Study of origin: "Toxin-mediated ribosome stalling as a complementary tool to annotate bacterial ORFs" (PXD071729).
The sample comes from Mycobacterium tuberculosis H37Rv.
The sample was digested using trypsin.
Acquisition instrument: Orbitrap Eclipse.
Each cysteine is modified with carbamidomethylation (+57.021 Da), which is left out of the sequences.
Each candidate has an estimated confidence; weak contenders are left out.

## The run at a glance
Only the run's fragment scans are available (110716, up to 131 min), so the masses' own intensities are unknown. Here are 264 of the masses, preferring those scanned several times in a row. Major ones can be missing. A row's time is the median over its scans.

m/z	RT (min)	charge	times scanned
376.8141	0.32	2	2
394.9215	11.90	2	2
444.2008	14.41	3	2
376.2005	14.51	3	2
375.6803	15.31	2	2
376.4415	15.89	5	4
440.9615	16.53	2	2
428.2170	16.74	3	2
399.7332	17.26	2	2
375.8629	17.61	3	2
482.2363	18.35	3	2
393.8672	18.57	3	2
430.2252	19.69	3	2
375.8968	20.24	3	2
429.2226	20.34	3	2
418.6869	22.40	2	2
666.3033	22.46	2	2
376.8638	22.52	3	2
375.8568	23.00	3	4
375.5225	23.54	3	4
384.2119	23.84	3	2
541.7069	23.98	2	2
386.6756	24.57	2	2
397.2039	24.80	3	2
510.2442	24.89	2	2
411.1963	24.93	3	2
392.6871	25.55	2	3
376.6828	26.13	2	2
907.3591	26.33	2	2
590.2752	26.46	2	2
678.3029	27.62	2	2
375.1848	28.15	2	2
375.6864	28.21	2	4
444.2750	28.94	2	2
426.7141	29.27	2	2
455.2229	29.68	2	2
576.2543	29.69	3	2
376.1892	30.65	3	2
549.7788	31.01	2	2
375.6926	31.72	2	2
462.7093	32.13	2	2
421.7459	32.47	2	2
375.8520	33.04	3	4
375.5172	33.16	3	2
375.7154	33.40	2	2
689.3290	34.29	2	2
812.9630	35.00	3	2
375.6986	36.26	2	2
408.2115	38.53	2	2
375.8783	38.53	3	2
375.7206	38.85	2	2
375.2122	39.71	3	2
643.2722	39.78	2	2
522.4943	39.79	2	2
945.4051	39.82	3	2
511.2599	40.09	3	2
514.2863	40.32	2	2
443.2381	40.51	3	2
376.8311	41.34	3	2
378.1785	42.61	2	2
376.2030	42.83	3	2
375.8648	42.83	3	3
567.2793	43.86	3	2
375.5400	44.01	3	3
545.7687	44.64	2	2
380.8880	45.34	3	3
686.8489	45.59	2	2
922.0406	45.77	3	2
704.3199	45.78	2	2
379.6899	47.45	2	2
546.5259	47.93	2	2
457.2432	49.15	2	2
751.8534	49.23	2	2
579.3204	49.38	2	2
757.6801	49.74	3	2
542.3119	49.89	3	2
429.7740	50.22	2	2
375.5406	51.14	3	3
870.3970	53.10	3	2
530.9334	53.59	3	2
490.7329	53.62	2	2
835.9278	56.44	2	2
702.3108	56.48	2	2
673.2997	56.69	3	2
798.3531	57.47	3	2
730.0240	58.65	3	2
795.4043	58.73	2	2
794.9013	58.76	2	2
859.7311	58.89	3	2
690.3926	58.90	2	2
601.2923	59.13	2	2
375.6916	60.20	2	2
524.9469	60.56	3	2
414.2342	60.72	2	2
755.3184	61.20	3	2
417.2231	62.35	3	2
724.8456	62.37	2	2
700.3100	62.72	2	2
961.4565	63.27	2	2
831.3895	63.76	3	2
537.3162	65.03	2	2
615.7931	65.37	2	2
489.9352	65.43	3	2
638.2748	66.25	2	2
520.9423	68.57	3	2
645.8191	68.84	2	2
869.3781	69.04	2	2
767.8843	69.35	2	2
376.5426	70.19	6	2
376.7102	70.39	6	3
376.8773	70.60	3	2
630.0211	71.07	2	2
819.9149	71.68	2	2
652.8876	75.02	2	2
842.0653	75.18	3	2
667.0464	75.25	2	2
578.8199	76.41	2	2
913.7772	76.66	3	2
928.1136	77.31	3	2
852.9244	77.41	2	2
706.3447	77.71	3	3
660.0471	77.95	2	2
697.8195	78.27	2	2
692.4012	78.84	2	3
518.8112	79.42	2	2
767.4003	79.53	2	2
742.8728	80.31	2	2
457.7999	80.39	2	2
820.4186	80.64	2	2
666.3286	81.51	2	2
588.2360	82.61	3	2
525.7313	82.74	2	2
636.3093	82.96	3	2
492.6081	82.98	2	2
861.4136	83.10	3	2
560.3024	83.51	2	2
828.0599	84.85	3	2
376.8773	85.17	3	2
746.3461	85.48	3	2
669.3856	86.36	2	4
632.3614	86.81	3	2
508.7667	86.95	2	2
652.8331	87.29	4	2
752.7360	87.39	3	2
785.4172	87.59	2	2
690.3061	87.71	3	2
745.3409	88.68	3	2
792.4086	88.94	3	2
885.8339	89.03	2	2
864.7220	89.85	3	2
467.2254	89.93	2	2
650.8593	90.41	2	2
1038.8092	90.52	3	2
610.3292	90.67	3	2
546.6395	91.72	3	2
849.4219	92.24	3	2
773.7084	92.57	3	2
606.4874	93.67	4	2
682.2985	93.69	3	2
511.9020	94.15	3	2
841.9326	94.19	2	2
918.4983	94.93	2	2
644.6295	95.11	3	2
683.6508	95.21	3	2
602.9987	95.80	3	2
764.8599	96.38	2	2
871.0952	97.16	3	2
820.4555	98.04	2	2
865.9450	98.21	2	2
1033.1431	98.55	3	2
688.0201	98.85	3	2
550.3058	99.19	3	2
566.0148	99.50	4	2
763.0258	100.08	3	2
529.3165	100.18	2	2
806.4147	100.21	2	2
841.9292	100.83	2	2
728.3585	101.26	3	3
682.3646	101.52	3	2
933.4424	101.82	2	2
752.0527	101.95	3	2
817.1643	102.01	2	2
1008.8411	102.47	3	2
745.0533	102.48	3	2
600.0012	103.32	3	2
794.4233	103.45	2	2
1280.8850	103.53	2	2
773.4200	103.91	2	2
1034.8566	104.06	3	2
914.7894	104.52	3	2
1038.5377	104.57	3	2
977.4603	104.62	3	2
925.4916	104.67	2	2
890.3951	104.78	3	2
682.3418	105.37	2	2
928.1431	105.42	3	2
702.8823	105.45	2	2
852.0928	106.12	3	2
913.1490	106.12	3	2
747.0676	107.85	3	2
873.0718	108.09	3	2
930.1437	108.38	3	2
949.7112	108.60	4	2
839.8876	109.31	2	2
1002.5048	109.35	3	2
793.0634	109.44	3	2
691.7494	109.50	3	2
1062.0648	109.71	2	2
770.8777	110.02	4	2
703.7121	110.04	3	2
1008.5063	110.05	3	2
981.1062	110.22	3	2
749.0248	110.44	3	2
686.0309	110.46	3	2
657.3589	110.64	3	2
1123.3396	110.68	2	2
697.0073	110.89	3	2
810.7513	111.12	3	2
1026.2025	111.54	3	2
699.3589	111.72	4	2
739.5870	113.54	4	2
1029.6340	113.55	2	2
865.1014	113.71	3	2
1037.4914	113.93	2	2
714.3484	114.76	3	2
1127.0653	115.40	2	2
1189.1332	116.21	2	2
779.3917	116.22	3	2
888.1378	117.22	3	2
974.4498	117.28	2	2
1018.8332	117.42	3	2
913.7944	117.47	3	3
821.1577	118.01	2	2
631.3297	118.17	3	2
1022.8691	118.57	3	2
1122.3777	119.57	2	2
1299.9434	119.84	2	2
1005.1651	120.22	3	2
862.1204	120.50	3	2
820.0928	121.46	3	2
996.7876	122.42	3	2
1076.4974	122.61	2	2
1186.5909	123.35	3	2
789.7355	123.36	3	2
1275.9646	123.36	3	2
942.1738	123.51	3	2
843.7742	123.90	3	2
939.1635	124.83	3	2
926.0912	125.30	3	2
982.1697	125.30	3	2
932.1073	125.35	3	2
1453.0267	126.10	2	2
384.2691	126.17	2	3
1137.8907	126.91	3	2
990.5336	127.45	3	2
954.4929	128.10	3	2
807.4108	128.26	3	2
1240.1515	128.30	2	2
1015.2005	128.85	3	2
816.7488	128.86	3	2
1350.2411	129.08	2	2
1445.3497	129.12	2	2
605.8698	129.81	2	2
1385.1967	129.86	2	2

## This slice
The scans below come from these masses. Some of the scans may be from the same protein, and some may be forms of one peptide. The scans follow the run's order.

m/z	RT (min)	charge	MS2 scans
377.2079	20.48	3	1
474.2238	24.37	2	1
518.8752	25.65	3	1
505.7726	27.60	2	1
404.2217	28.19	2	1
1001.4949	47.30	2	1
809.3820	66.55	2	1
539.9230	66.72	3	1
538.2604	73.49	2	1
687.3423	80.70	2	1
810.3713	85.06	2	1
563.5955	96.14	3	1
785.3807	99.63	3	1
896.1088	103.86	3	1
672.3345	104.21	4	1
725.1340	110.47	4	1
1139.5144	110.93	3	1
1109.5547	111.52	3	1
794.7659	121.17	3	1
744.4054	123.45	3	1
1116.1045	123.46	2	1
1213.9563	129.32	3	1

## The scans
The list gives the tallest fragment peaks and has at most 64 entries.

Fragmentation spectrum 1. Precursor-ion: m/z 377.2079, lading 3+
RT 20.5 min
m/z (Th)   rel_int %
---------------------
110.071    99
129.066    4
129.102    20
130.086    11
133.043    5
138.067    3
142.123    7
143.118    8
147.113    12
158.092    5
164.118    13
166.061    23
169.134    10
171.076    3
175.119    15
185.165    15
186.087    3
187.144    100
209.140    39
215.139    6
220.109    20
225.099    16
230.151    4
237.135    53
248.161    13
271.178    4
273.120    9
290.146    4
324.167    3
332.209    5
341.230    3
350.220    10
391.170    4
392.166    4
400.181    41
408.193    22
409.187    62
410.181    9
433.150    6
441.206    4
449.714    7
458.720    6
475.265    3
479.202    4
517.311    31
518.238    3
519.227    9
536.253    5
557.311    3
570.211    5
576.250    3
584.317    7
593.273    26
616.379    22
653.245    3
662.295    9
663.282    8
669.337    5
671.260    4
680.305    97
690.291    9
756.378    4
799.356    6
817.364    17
What each peak is: 175.119 -> y1 +R | 475.265 -> y4 +QTA | 341.230 -> b3 +RLA | 584.317 -> b5 +QD | 158.092 -> y1-NH3
Putative IDs:
1) RLAQDAQTAR (very likely, 90%)
Protein: Antitoxin VapB2 (vapB2, O07227)
Further peaks fit a co-eluting peptide: TLVHSGQCTK/3 at m/z 377.53, with 147.113 -> y1 | 215.139 -> b2 | 248.161 -> y2 | 408.193 -> y3 | 536.253 -> y4 | 593.273 -> y5 | 680.305 -> y6 | 817.364 -> y7

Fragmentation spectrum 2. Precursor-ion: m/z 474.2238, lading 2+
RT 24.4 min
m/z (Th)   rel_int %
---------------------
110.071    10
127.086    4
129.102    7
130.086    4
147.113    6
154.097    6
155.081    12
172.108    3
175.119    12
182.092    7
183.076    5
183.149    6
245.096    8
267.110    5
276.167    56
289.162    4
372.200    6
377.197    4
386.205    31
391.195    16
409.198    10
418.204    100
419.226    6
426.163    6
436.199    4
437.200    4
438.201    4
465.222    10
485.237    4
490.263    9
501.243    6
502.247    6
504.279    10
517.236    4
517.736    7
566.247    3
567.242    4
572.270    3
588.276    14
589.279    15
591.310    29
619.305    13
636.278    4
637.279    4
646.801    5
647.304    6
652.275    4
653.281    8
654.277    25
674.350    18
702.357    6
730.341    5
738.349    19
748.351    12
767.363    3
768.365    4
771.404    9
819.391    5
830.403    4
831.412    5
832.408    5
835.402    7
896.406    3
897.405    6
What each peak is: 175.119 -> y1 +R | 276.167 -> y2 +T | 391.195 -> y3 +D | 504.279 -> y4 +I | 619.305 -> y5 +D | 748.351 -> y6 +E | 819.391 -> y7 +A | 730.341 -> y6-H2O | 182.092 -> b2-H2O | 183.076 -> b2-NH3 | 426.163 -> b4-H2O | 654.277 -> b6-H2O | 172.108 -> a2 | 465.222 -> precursor-H2O++
Putative IDs:
1) QAEDIDTR (near certain, 99%)
Protein: Cytochrome bc1 complex cytochrome b subunit (qcrB, P9WP37)
Further peaks fit a co-eluting peptide: LPM(ox)TAGSGAK/2 at m/z 474.74, with 147.113 -> y1 | 419.226 -> y5 | 490.263 -> y6 | 591.310 -> y7 | 738.349 -> y8 | 835.402 -> y9

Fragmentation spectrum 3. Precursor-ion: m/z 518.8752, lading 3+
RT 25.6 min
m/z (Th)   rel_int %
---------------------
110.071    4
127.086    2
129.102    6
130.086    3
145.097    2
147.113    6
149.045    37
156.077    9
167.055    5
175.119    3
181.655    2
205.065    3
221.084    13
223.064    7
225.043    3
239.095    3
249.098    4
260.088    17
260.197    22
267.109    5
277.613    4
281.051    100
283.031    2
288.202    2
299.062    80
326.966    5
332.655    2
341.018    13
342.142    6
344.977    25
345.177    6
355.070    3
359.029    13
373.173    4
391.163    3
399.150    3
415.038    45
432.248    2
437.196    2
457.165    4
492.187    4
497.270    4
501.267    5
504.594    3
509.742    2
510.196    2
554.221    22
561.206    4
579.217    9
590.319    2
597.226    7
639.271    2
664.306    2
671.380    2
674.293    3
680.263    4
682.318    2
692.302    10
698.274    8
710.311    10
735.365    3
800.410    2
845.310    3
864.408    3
What each peak is: 156.077 -> y1 +H | 342.142 -> y3 +GE | 457.165 -> y4 +D | 554.221 -> y5 +P | 277.613 -> y5++ | 698.274 -> y7 +GS | 845.310 -> y8 +M(ox) | 267.109 -> b2 +EH | 510.196 -> b4 +QD | 597.226 -> b5 +S | 710.311 -> b6 +I | 680.263 -> y7-H2O | 249.098 -> b2-H2O | 492.187 -> b4-H2O | 579.217 -> b5-H2O | 692.302 -> b6-H2O | 682.318 -> a6 | 110.071 -> imm(H)
Putative IDs:
1) EHQDSIM(ox)GSPDGEH (near certain, 99%)
Protein: Cytochrome bc1 complex cytochrome b subunit (qcrB, P9WP37)

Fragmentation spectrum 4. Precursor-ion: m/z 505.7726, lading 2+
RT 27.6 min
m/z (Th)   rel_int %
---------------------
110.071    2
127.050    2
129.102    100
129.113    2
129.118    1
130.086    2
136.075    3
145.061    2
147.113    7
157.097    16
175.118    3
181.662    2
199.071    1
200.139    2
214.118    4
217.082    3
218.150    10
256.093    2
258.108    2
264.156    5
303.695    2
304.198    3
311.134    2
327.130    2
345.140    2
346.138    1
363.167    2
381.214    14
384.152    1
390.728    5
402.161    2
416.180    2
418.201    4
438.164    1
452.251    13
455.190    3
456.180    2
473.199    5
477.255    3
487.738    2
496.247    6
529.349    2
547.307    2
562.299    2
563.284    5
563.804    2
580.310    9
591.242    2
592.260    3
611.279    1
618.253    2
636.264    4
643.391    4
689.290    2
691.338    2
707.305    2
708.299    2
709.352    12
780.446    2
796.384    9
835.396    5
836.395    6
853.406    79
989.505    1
What each peak is: 175.118 -> y1 +R | 529.349 -> y5 | 643.391 -> y6 +N | 780.446 -> y7 +H | 390.728 -> y7++ | 110.071 -> imm(H) | 129.113 -> imm(R)
Putative IDs:
1) TEHNVVGVR (very likely, 90%)
Protein: Cytochrome bc1 complex cytochrome b subunit (qcrB, P9WP37)
Further peaks fit a co-eluting peptide: GVGSEQAYAK/2 at m/z 505.25, with 147.113 -> y1 | 157.097 -> b2 | 214.118 -> b3 | 218.150 -> y2 | 381.214 -> y3 | 452.251 -> y4 | 580.310 -> y5 | 709.352 -> y6 | 796.384 -> y7 | 853.406 -> y8

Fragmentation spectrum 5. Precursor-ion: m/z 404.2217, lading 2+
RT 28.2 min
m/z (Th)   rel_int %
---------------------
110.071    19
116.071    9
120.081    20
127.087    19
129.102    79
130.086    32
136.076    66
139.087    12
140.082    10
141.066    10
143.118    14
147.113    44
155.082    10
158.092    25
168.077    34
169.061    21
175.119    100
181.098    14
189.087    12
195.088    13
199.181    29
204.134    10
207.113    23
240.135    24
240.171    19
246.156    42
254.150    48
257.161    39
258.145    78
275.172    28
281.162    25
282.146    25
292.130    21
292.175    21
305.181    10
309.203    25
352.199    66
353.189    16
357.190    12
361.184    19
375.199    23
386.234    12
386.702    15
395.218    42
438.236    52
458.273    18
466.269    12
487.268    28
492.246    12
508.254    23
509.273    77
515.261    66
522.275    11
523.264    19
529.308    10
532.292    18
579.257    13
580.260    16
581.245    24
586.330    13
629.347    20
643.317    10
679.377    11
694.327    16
What each peak is: 147.113 -> y1 +K | 275.172 -> y2 +Q | 438.236 -> y3 +Y | 509.273 -> y4 +A | 679.377 -> y6 +GI | 129.102 -> y1-H2O | 130.086 -> y1-NH3 | 257.161 -> y2-H2O | 258.145 -> y2-NH3 | 492.246 -> y4-NH3 | 168.077 -> b2-H2O | 169.061 -> b2-NH3 | 281.162 -> b3-H2O | 282.146 -> b3-NH3 | 352.199 -> b4-H2O | 515.261 -> b5-H2O | 643.317 -> b6-H2O | 158.092 -> a2 | 395.218 -> precursor-H2O++ | 292.130 -> int YQ | 136.076 -> imm(Y)
Putative IDs:
1) QGIAYQK (near certain, 99%)
Protein: Glutaredoxin-like protein NrdH (nrdH, I6YB06)

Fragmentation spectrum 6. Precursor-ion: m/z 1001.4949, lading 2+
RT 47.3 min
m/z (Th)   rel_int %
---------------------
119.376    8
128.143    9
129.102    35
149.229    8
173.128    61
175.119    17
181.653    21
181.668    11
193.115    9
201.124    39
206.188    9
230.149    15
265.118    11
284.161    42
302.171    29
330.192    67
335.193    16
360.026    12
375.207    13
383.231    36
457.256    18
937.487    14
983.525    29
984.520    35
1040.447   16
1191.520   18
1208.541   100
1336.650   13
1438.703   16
What each peak is: 335.193 -> y3 +TSK | 1040.447 -> y9 | 1208.541 -> y11 +PA | 201.124 -> b2 +TV | 302.171 -> b3 +T | 129.102 -> y1-H2O | 1191.520 -> y11-NH3 | 284.161 -> b3-H2O | 383.231 -> b4-H2O | 173.128 -> a2 | 230.149 -> int TK | 265.118 -> int YT
Putative IDs:
1) TVTVYTKPACVQCSATSK selected as M+1 (very likely, 90%)
Protein: Glutaredoxin-like protein NrdH (nrdH, I6YB06)

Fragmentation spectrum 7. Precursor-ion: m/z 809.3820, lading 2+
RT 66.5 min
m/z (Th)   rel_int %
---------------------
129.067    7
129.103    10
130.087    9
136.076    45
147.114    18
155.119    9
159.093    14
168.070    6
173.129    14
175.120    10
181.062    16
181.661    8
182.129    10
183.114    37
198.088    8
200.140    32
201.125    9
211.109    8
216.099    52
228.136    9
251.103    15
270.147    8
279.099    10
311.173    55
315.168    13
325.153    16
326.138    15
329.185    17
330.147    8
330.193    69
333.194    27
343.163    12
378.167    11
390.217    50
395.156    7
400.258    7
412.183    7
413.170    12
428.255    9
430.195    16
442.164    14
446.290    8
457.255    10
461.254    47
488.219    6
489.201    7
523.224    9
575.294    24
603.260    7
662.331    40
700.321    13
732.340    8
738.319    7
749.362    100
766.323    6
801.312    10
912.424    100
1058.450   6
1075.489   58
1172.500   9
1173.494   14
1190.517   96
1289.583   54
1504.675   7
What each peak is: 147.114 -> y1 +K | 333.194 -> y2 +W | 390.217 -> y3 +G | 461.254 -> y4 +A | 575.294 -> y5 +N | 662.331 -> y6 +S | 749.362 -> y7 +S | 912.424 -> y8 +Y | 1075.489 -> y9 +Y | 1190.517 -> y10 +D | 1289.583 -> y11 +V | 1504.675 -> y13 +SQ | 201.125 -> b2 +IS | 329.185 -> b3 +Q | 428.255 -> b4 +V | 129.103 -> y1-H2O | 130.087 -> y1-NH3 | 732.340 -> y7-NH3 | 1172.500 -> y10-H2O | 1173.494 -> y10-NH3 | 700.321 -> y12-H2O++ | 183.114 -> b2-H2O | 311.173 -> b3-H2O | 173.129 -> a2 | 400.258 -> a4 | 129.067 -> int AG | 198.088 -> int SQ-H2O | 200.140 -> int QV-CO | 216.099 -> int SQ | 228.136 -> int QV | 251.103 -> int YS | 279.099 -> int DY | 315.168 -> int SQV | 343.163 -> int QVD | 378.167 -> int VDY | 430.195 -> int SQVD | 442.164 -> int DYY | 136.076 -> imm(Y) | 159.093 -> imm(W)
Putative IDs:
1) ISQVDYYSSNAGWK (near certain, 99%)
Protein: Cyclopropane mycolic acid synthase 2 (cmaA2, P9WPB5)

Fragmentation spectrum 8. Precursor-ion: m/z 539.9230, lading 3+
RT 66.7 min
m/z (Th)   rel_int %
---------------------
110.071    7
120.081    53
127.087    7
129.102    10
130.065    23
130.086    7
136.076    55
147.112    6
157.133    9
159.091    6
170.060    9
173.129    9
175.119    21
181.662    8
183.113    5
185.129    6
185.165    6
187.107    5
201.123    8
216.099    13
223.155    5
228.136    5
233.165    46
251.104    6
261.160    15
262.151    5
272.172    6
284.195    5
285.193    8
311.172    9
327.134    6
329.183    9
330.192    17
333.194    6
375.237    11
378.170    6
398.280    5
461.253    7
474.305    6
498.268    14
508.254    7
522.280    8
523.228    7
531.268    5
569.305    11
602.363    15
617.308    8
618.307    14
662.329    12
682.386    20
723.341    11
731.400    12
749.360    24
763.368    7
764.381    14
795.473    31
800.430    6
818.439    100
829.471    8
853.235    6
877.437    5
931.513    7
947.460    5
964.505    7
The same neutral mass as scan 7, at another charge and at about the same time. Shared peaks include scan 7's b2, b3, y1, y2, y4, y6 and y7.
What each peak is: 147.112 -> y1 +K | 333.194 -> y2 +W | 461.253 -> y4 +AG | 662.329 -> y6 +SN | 749.360 -> y7 +S | 201.123 -> b2 +IS | 329.183 -> b3 +Q | 129.102 -> y1-H2O | 130.086 -> y1-NH3 | 183.113 -> b2-H2O | 311.172 -> b3-H2O | 173.129 -> a2 | 136.076 -> imm(Y) | 159.091 -> imm(W)
Putative IDs:
1) ISQVDYYSSNAGWK (near certain, 99%)
Protein: Cyclopropane mycolic acid synthase 2 (cmaA2, P9WPB5)
Further peaks fit a co-eluting peptide: FLSEQVLSR/2 at m/z 539.80, with 175.119 -> y1 | 261.160 -> b2 | 262.151 -> y2 | 375.237 -> y3 | 474.305 -> y4 | 602.363 -> y5 | 818.439 -> y7

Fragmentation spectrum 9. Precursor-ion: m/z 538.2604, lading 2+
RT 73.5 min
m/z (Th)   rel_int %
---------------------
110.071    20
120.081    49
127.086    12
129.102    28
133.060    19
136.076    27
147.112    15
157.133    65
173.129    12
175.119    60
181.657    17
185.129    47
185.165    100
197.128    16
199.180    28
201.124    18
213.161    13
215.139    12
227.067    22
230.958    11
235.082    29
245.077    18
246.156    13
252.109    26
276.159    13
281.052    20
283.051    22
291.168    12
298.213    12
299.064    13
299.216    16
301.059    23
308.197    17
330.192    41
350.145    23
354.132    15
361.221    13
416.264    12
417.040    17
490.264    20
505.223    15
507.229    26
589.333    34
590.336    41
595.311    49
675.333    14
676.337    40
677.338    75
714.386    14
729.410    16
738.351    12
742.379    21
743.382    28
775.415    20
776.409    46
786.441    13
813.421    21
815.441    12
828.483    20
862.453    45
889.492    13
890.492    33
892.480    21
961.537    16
What each peak is: no ion series assigned
Putative IDs: no reliable match

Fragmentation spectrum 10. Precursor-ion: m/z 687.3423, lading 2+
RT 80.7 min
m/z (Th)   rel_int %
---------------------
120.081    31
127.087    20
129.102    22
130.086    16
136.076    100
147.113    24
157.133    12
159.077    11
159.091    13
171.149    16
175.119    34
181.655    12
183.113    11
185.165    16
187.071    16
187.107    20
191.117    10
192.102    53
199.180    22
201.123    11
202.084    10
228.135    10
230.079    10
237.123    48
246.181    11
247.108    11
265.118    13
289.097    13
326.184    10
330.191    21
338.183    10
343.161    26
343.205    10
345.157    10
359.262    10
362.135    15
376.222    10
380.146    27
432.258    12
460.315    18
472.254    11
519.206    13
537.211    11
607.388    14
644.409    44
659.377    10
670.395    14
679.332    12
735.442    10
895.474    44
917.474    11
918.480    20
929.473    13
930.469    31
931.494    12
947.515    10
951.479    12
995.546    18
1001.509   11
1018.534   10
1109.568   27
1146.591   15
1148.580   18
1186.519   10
What each peak is: 147.113 -> y1 +K | 246.181 -> y2 +V | 359.262 -> y3 +L | 460.315 -> y4 +T | 607.388 -> y5 +F | 735.442 -> y6 +Q | 895.474 -> y7 +C | 1109.568 -> y9 +DV | 265.118 -> b2 +YT | 380.146 -> b3 +D | 129.102 -> y1-H2O | 130.086 -> y1-NH3 | 247.108 -> b2-H2O | 362.135 -> b3-H2O | 237.123 -> a2 | 537.211 -> int CQFT | 120.081 -> imm(F) | 136.076 -> imm(Y)
Putative IDs:
1) YTDVCQFTLVK (near certain, 99%)
Protein: Cyclopropane mycolic acid synthase 2 (cmaA2, P9WPB5)

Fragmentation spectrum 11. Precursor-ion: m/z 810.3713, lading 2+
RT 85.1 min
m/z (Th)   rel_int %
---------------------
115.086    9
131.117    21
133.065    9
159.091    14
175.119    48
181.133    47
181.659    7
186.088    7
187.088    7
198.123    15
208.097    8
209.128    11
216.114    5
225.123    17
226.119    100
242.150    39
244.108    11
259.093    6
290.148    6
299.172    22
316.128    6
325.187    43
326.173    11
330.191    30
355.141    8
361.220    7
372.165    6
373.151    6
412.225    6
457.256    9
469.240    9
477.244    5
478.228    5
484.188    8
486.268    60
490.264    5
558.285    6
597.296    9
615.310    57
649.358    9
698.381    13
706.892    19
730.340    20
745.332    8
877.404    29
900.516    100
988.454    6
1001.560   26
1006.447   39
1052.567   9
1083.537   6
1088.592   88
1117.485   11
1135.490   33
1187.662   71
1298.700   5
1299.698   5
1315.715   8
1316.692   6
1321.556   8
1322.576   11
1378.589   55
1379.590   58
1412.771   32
What each peak is: 175.119 -> y1 +R | 290.148 -> y2 +D | 486.268 -> y4 +PV | 615.310 -> y5 +E | 730.340 -> y6 +D | 877.404 -> y7 +F | 1006.447 -> y8 +E | 1135.490 -> y9 +E | 1321.556 -> y10 +W | 1378.589 -> y11 +G | 242.150 -> b2 +IQ | 299.172 -> b3 +G | 469.240 -> y4-NH3 | 597.296 -> y5-H2O | 1117.485 -> y9-H2O | 225.123 -> b2-NH3 | 326.173 -> int EPV | 355.141 -> int GWE-H2O | 372.165 -> int QGW | 373.151 -> int GWE | 159.091 -> imm(W) | 1379.590 -> y11 isotope
Putative IDs:
1) IQGWEEFDEPVDR (near certain, 99%)
Protein: Cyclopropane mycolic acid synthase 2 (cmaA2, P9WPB5)

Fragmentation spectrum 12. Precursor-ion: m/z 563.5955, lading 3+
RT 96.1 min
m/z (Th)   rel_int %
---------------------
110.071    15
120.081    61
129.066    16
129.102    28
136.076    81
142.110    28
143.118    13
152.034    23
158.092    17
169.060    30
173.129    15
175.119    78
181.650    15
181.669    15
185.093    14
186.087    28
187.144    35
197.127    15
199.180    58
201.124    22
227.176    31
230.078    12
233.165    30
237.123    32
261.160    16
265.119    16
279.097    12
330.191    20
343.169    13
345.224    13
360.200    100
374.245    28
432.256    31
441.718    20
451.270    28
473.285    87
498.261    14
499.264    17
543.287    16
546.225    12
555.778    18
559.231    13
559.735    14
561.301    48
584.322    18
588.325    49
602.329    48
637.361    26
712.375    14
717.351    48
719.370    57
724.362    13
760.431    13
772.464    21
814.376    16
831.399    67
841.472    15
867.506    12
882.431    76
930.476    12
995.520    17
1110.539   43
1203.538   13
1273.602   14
What each peak is: 175.119 -> y1 +R | 451.270 -> y3 +YL | 588.325 -> y4 +H | 719.370 -> y5 +M | 882.431 -> y6 +Y | 441.718 -> y6++ | 995.520 -> y7 +I | 498.261 -> y7++ | 1110.539 -> y8 +D | 555.778 -> y8++ | 1273.602 -> y9 +Y | 186.087 -> b2 +GQ | 169.060 -> b2-NH3 | 158.092 -> a2 | 110.071 -> imm(H) | 136.076 -> imm(Y)
Putative IDs:
1) GQETYDIYMHYLR (near certain, 99%)
Protein: Cyclopropane mycolic acid synthase 2 (cmaA2, P9WPB5)
Further peaks fit a co-eluting peptide: IIFLGSEVNDEIANR/3 at m/z 563.96, with 227.176 -> b2 | 360.200 -> y3 | 374.245 -> b3 | 473.285 -> y4 | 602.329 -> y5 | 717.351 -> y6 | 831.399 -> y7

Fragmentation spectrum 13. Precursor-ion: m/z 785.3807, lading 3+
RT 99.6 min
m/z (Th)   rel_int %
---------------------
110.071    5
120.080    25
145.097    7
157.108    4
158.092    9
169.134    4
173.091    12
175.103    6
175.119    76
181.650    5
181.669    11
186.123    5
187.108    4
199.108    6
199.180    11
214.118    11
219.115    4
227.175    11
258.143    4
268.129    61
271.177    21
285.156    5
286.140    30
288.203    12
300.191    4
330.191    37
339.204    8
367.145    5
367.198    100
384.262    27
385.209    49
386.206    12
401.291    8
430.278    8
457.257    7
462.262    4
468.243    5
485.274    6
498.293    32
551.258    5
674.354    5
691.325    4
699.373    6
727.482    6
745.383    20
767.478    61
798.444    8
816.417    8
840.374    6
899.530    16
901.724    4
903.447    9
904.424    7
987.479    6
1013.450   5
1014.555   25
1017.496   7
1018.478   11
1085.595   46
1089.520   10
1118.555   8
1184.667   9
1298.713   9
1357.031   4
What each peak is: 175.119 -> y1 +R | 288.203 -> y2 +L | 430.278 -> y4 +AA | 674.354 -> y6 +ED | 745.383 -> y7 +A | 816.417 -> y8 +A | 903.447 -> y9 +S | 1018.478 -> y10 +D | 1089.520 -> y11 +A | 258.143 -> b3 +LGS | 386.206 -> b5 +AG | 1118.555 -> b13 | 157.108 -> y1-H2O | 158.092 -> y1-NH3 | 271.177 -> y2-NH3 | 840.374 -> b11-H2O | 120.080 -> imm(F)
Putative IDs:
1) LGSAGSPGSGSFLFADSAAEDAALR (near certain, 99%)
Protein: Cytochrome bc1 complex cytochrome b subunit (qcrB, P9WP37)

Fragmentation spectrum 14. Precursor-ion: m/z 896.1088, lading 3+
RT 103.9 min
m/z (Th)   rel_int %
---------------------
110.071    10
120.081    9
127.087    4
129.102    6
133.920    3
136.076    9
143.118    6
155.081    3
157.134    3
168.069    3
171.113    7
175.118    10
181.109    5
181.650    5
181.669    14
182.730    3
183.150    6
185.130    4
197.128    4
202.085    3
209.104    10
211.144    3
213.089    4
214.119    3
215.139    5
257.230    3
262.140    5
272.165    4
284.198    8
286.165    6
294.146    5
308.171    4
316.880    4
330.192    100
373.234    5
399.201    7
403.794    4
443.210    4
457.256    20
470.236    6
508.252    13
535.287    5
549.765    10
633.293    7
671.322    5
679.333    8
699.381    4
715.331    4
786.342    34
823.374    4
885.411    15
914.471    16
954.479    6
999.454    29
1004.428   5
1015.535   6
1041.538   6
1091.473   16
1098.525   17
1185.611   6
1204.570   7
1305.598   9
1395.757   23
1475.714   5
What each peak is: 262.140 -> y2 +DK | 399.201 -> y3 +H | 470.236 -> y4 +A | 1091.473 -> y9 | 1204.570 -> y10 +L | 1305.598 -> y11 +T | 1475.714 -> y13 +GL | 209.104 -> b2 +HA | 308.171 -> b3 +V | 508.252 -> b5 +AE | 786.342 -> b7 +YD | 885.411 -> b8 +V | 443.210 -> b8++ | 999.454 -> b9 +N | 1098.525 -> b10 +V | 549.765 -> b10++ | 129.102 -> y1-H2O | 954.479 -> b18-H2O++ | 181.109 -> a2 | 143.118 -> int AV-CO | 171.113 -> int AV | 197.128 -> int LT-H2O | 214.119 -> int VN | 215.139 -> int LT | 284.198 -> int IGL | 110.071 -> imm(H) | 136.076 -> imm(Y)
Putative IDs:
1) HAVAEYDVNVIGLTLSENQYAHDK (near certain, 99%)
Protein: Cyclopropane mycolic acid synthase 2 (cmaA2, P9WPB5)

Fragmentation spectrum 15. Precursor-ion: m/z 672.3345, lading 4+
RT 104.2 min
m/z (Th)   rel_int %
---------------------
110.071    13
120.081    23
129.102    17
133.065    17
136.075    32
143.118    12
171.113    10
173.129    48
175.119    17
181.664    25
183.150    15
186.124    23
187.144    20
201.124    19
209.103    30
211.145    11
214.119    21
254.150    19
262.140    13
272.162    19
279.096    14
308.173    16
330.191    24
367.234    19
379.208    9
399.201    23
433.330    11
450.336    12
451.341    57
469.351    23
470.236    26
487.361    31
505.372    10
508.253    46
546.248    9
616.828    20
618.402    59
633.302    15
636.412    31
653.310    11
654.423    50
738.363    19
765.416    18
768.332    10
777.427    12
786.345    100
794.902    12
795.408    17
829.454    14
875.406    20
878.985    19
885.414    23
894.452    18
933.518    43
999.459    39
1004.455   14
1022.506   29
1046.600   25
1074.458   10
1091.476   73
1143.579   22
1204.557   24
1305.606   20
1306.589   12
The same neutral mass as scan 14, in a different charge state and at about the same time. The peaks in common include that scan's b8, b9, y2, y3, y4, y9, y10 and y11.
What each peak is: 262.140 -> y2 +DK | 399.201 -> y3 +H | 470.236 -> y4 +A | 633.302 -> y5 +Y | 875.406 -> y7 +NQ | 1004.455 -> y8 +E | 1091.476 -> y9 +S | 546.248 -> y9++ | 1204.557 -> y10 +L | 1305.606 -> y11 +T | 653.310 -> y11++ | 738.363 -> y13++ +GL | 794.902 -> y14++ +I | 209.103 -> b2 +HA | 308.173 -> b3 +V | 379.208 -> b4 +A | 508.253 -> b5 +E | 786.345 -> b7 +YD | 885.414 -> b8 +V | 999.459 -> b9 +N | 129.102 -> y1-H2O | 1074.458 -> y9-NH3 | 768.332 -> b7-H2O | 143.118 -> int AV-CO | 171.113 -> int AV | 173.129 -> int LS-CO | 186.124 -> int VN-CO | 201.124 -> int LS | 214.119 -> int VN | 254.150 -> int GLT-H2O | 272.162 -> int GLT | 279.096 -> int YD | 110.071 -> imm(H) | 136.075 -> imm(Y) | 795.408 -> y14++ isotope
Putative IDs:
1) HAVAEYDVNVIGLTLSENQYAHDK (near certain, 99%)
Protein: Cyclopropane mycolic acid synthase 2 (cmaA2, P9WPB5)

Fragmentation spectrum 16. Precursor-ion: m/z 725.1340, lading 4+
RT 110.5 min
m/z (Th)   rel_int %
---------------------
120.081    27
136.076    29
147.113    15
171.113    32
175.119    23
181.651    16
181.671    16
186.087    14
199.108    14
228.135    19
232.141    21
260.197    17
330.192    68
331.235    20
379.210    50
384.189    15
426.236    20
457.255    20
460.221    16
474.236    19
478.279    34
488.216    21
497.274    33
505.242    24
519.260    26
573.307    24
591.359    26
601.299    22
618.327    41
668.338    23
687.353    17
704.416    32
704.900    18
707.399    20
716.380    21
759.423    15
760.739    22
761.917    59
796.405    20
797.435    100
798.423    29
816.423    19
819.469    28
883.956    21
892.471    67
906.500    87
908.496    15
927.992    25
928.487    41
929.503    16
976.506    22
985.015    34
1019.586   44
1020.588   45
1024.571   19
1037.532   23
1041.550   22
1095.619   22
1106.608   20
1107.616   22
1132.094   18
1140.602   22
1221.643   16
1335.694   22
What each peak is: 147.113 -> y1 +K | 260.197 -> y2 +L | 331.235 -> y3 +A | 759.423 -> y7 | 1024.571 -> y9 +HK | 1095.619 -> y10 +A | 761.917 -> y14++ | 797.435 -> y15++ +A | 892.471 -> y16++ +W(kyn) | 927.992 -> y17++ +A | 985.015 -> y18++ +N | 1041.550 -> y19++ +L | 1140.602 -> y21++ +PT | 760.739 -> y21+++ | 171.113 -> b2 +IG | 519.260 -> b5 +ANY | 618.327 -> b6 +V | 816.423 -> b8 +PT | 929.503 -> b9 +L | 883.956 -> y16-NH3++ | 976.506 -> y18-NH3++ | 1132.094 -> y21-NH3++ | 601.299 -> b6-NH3 | 798.423 -> b8-H2O | 186.087 -> int AN | 199.108 -> int PT | 228.135 -> int LN | 426.236 -> int PTLN | 474.236 -> int NYVP | 497.274 -> int PTLNA | 136.076 -> imm(Y) | 928.487 -> y17++ isotope
Putative IDs:
1) IGANYVPTLNAW(kyn)ADALQAHKDEAIALK (very likely, 90%)
Protein: Cyclopropane mycolic acid synthase 2 (cmaA2, P9WPB5)

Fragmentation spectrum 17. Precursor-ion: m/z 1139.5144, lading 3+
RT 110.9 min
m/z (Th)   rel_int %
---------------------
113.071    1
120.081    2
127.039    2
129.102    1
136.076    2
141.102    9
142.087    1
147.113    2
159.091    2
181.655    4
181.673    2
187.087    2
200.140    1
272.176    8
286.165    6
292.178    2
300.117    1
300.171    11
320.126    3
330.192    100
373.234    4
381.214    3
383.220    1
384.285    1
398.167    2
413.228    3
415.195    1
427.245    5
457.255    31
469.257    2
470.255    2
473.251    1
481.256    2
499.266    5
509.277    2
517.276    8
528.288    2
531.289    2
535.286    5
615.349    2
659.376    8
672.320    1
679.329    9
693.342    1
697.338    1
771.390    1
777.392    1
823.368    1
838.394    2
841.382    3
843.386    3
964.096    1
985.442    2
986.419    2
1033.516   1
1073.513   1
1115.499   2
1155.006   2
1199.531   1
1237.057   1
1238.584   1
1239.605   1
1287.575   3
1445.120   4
What each peak is: 147.113 -> y1 +K | 381.214 -> y3 +YA | 509.277 -> y4 +Q | 838.394 -> y7 +EEA | 1155.006 -> y19++ | 300.171 -> b2 +LW | 528.288 -> b4 +LD | 129.102 -> y1-H2O | 200.140 -> y2-H2O | 1445.120 -> b24-H2O++ | 272.176 -> a2 | 120.081 -> imm(F) | 136.076 -> imm(Y) | 159.091 -> imm(W)
Putative IDs:
1) LWLDPSMTYSCAYFERPDMTLEEAQYAK selected as M+1 (long shot, 30%)
Protein: Cyclopropane mycolic acid synthase 2 (cmaA2, P9WPB5), if the peptide is right

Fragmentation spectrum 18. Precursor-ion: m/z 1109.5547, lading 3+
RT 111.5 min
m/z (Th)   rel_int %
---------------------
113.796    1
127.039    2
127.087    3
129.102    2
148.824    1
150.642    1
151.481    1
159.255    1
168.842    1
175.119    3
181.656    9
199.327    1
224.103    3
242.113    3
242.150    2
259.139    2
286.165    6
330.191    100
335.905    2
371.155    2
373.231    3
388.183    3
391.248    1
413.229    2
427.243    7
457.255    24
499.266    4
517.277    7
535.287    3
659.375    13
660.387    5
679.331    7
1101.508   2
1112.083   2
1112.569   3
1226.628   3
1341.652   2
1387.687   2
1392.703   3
What each peak is: no ion series assigned
Putative IDs: unassigned

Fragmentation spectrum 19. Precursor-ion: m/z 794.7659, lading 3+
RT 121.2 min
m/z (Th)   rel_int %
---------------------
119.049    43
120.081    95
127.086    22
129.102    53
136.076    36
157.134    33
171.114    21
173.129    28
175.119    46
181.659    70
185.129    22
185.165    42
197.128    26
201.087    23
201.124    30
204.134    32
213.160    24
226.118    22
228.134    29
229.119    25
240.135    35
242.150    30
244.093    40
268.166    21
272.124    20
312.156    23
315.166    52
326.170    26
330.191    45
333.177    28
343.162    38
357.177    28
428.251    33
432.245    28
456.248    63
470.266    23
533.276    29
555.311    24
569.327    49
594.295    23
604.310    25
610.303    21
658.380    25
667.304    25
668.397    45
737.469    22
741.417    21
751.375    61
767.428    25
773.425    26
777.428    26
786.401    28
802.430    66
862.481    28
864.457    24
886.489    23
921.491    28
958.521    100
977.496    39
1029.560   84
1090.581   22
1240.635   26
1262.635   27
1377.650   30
What each peak is: 204.134 -> y2 +KG | 333.177 -> y3 +E | 432.245 -> y4 +V | 802.430 -> y7 +EQI | 958.521 -> y9 +GV | 1029.560 -> y10 +A | 244.093 -> b3 +AGD | 343.162 -> b4 +V | 456.248 -> b5 +L | 569.327 -> b6 +I | 668.397 -> b7 +V | 1240.635 -> b13 | 315.166 -> y3-H2O | 428.251 -> a5 | 228.134 -> int AGV | 242.150 -> int GIA | 272.124 -> int GDV | 357.177 -> int VEQ
Putative IDs:
1) AGDVLIVIGTEDGIAGVEQIVEKG (near certain, 99%)
Protein: Conserved protein (Rv3237c, O05882)

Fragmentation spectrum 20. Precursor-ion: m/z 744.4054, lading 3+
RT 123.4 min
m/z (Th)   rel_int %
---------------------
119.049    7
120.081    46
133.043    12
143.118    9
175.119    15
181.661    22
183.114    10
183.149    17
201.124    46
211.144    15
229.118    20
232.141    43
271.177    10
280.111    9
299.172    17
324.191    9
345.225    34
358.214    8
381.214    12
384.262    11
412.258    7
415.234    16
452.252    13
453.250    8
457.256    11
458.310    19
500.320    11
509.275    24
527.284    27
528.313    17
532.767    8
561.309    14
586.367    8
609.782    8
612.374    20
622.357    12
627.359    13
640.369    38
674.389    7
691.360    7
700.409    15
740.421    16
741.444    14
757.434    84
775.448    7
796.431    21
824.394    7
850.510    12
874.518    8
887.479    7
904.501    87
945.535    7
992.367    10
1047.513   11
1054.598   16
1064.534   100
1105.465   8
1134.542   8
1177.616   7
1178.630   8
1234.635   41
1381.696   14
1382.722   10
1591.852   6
What each peak is: 175.119 -> y1 +R | 232.141 -> y2 +G | 345.225 -> y3 +L | 458.310 -> y4 +I | 586.367 -> y5 +Q | 700.409 -> y6 +N | 757.434 -> y7 +G | 904.501 -> y8 +F | 1064.534 -> y9 +C | 532.767 -> y9++ | 1177.616 -> y10 +I | 1234.635 -> y11 +G | 1381.696 -> y12 +F | 691.360 -> y12++ | 1591.852 -> y14 +PL | 796.431 -> y14++ | 229.118 -> b2 +EV | 527.284 -> b6 | 640.369 -> b7 +I | 850.510 -> b9 +PL | 1054.598 -> b11 +FG | 887.479 -> y8-NH3 | 1047.513 -> y9-NH3 | 324.191 -> b3-H2O | 381.214 -> b4-H2O | 452.252 -> b5-H2O | 509.275 -> b6-H2O | 622.357 -> b7-H2O | 201.124 -> a2 | 612.374 -> a7 | 183.149 -> int IP-CO | 211.144 -> int IP | 299.172 -> int LGAG | 358.214 -> int PLF | 412.258 -> int QILG | 415.234 -> int PLFG | 120.081 -> imm(F) | 133.043 -> imm(C(cam))
Putative IDs:
1) EVLGAGIPLFGICFGNQILGR (near certain, 99%)
Protein: Carbamoyl phosphate synthase small chain (carA, P9WPK5)

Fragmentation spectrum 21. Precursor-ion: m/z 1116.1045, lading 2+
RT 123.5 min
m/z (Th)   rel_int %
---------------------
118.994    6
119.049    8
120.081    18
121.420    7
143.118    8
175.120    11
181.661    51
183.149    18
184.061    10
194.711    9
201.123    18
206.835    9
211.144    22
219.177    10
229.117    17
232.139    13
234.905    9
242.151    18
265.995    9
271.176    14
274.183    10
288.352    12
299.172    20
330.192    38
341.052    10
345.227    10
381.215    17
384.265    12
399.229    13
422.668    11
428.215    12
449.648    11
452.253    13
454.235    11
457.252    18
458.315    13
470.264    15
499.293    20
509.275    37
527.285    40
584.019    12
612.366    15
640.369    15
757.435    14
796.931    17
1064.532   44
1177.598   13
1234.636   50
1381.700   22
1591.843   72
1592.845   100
The same neutral mass as scan 20, at another charge and at about the same time. Shared peaks include scan 20's y3, y4, y7, y9, y10, y11, y12 and y14.
What each peak is: 175.120 -> y1 +R | 232.139 -> y2 +G | 345.227 -> y3 +L | 458.315 -> y4 +I | 757.435 -> y7 +GNQ | 1064.532 -> y9 +CF | 1177.598 -> y10 +I | 1234.636 -> y11 +G | 1381.700 -> y12 +F | 1591.843 -> y14 +PL | 229.117 -> b2 +EV | 399.229 -> b4 +LG | 470.264 -> b5 +A | 527.285 -> b6 +G | 640.369 -> b7 +I | 381.215 -> b4-H2O | 452.253 -> b5-H2O | 509.275 -> b6-H2O | 201.123 -> a2 | 499.293 -> a6 | 183.149 -> int IP-CO | 211.144 -> int IP | 242.151 -> int QI | 299.172 -> int LGAG | 120.081 -> imm(F) | 1592.845 -> y14 isotope
Putative IDs:
1) EVLGAGIPLFGICFGNQILGR (near certain, 99%)
Protein: Carbamoyl phosphate synthase small chain (carA, P9WPK5)

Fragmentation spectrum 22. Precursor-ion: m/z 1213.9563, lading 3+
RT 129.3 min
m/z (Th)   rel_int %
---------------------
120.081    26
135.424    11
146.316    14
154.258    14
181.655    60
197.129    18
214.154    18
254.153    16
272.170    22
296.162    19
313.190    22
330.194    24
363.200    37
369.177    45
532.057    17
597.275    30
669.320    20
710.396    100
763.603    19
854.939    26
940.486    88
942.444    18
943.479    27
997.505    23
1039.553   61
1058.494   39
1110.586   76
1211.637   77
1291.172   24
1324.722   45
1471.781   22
What each peak is: 363.200 -> y3 +STR | 710.396 -> y6 +PHI | 940.486 -> y8 +TE | 1039.553 -> y9 +V | 1110.586 -> y10 +A | 1211.637 -> y11 +T | 1324.722 -> y12 +L | 1471.781 -> y13 +F | 1291.172 -> y24++ | 313.190 -> b3 +QLA | 943.479 -> b9 | 1058.494 -> b10 +D | 296.162 -> b3-NH3 | 214.154 -> a2 | 369.177 -> int DPGV | 120.081 -> imm(F)
Putative IDs:
1) QLAETSAEIDPGVDIDAITDLFLTAVTEPHISTR selected as M+1 (very likely, 90%)
Protein: Esterase of the alpha-beta hydrolase superfamily (A4S10_01131, A0A0E9AFD1)

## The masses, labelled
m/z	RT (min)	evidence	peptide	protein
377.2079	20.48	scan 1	RLAQDAQTAR	vapB2
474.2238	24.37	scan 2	QAEDIDTR	qcrB
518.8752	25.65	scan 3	EHQDSIM(ox)GSPDGEH	qcrB
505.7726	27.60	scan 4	TEHNVVGVR	qcrB
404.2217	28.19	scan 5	QGIAYQK	nrdH
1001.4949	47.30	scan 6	TVTVYTKPACVQCSATSK selected as M+1	nrdH
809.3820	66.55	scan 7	ISQVDYYSSNAGWK	cmaA2
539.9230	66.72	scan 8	ISQVDYYSSNAGWK	cmaA2
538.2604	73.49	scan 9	unlabelled	-
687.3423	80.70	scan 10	YTDVCQFTLVK	cmaA2
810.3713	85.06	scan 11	IQGWEEFDEPVDR	cmaA2
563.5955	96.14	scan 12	GQETYDIYMHYLR	cmaA2
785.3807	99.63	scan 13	LGSAGSPGSGSFLFADSAAEDAALR	qcrB
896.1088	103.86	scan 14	HAVAEYDVNVIGLTLSENQYAHDK	cmaA2
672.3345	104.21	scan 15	HAVAEYDVNVIGLTLSENQYAHDK	cmaA2
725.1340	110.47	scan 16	IGANYVPTLNAW(kyn)ADALQAHKDEAIALK	cmaA2
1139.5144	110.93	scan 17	LWLDPSMTYSCAYFERPDMTLEEAQYAK selected as M+1 (only a guess)	cmaA2, if the peptide is right
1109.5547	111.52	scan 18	unlabelled	-
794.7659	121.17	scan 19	AGDVLIVIGTEDGIAGVEQIVEKG	Conserved protein (O05882)
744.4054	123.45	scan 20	EVLGAGIPLFGICFGNQILGR	carA
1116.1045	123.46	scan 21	EVLGAGIPLFGICFGNQILGR	carA
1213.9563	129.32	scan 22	QLAETSAEIDPGVDIDAITDLFLTAVTEPHISTR selected as M+1	Esterase of the alpha-beta hydrolase superfamily (A0A0E9AFD1)

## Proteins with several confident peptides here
- Scans 2, 3, 4 and 13: 4 peptides of Cytochrome bc1 complex cytochrome b subunit (qcrB, P9WP37). These scans cover residues 17-24, 249-257, 496-520 and 536-549 of its 549 residues.
- Scans 5 and 6: 2 peptides of Glutaredoxin-like protein NrdH (nrdH, I6YB06). These scans cover residues 2-19 and 24-30 of its 79 residues.
- Scans 7, 8, 10, 11, 12, 14, 15 and 16: 6 peptides of Cyclopropane mycolic acid synthase 2 (cmaA2, P9WPB5). These scans cover residues 89-112, 128-140, 223-236, 243-282 and 292-302 of its 302 residues. Scan 17 may belong here too.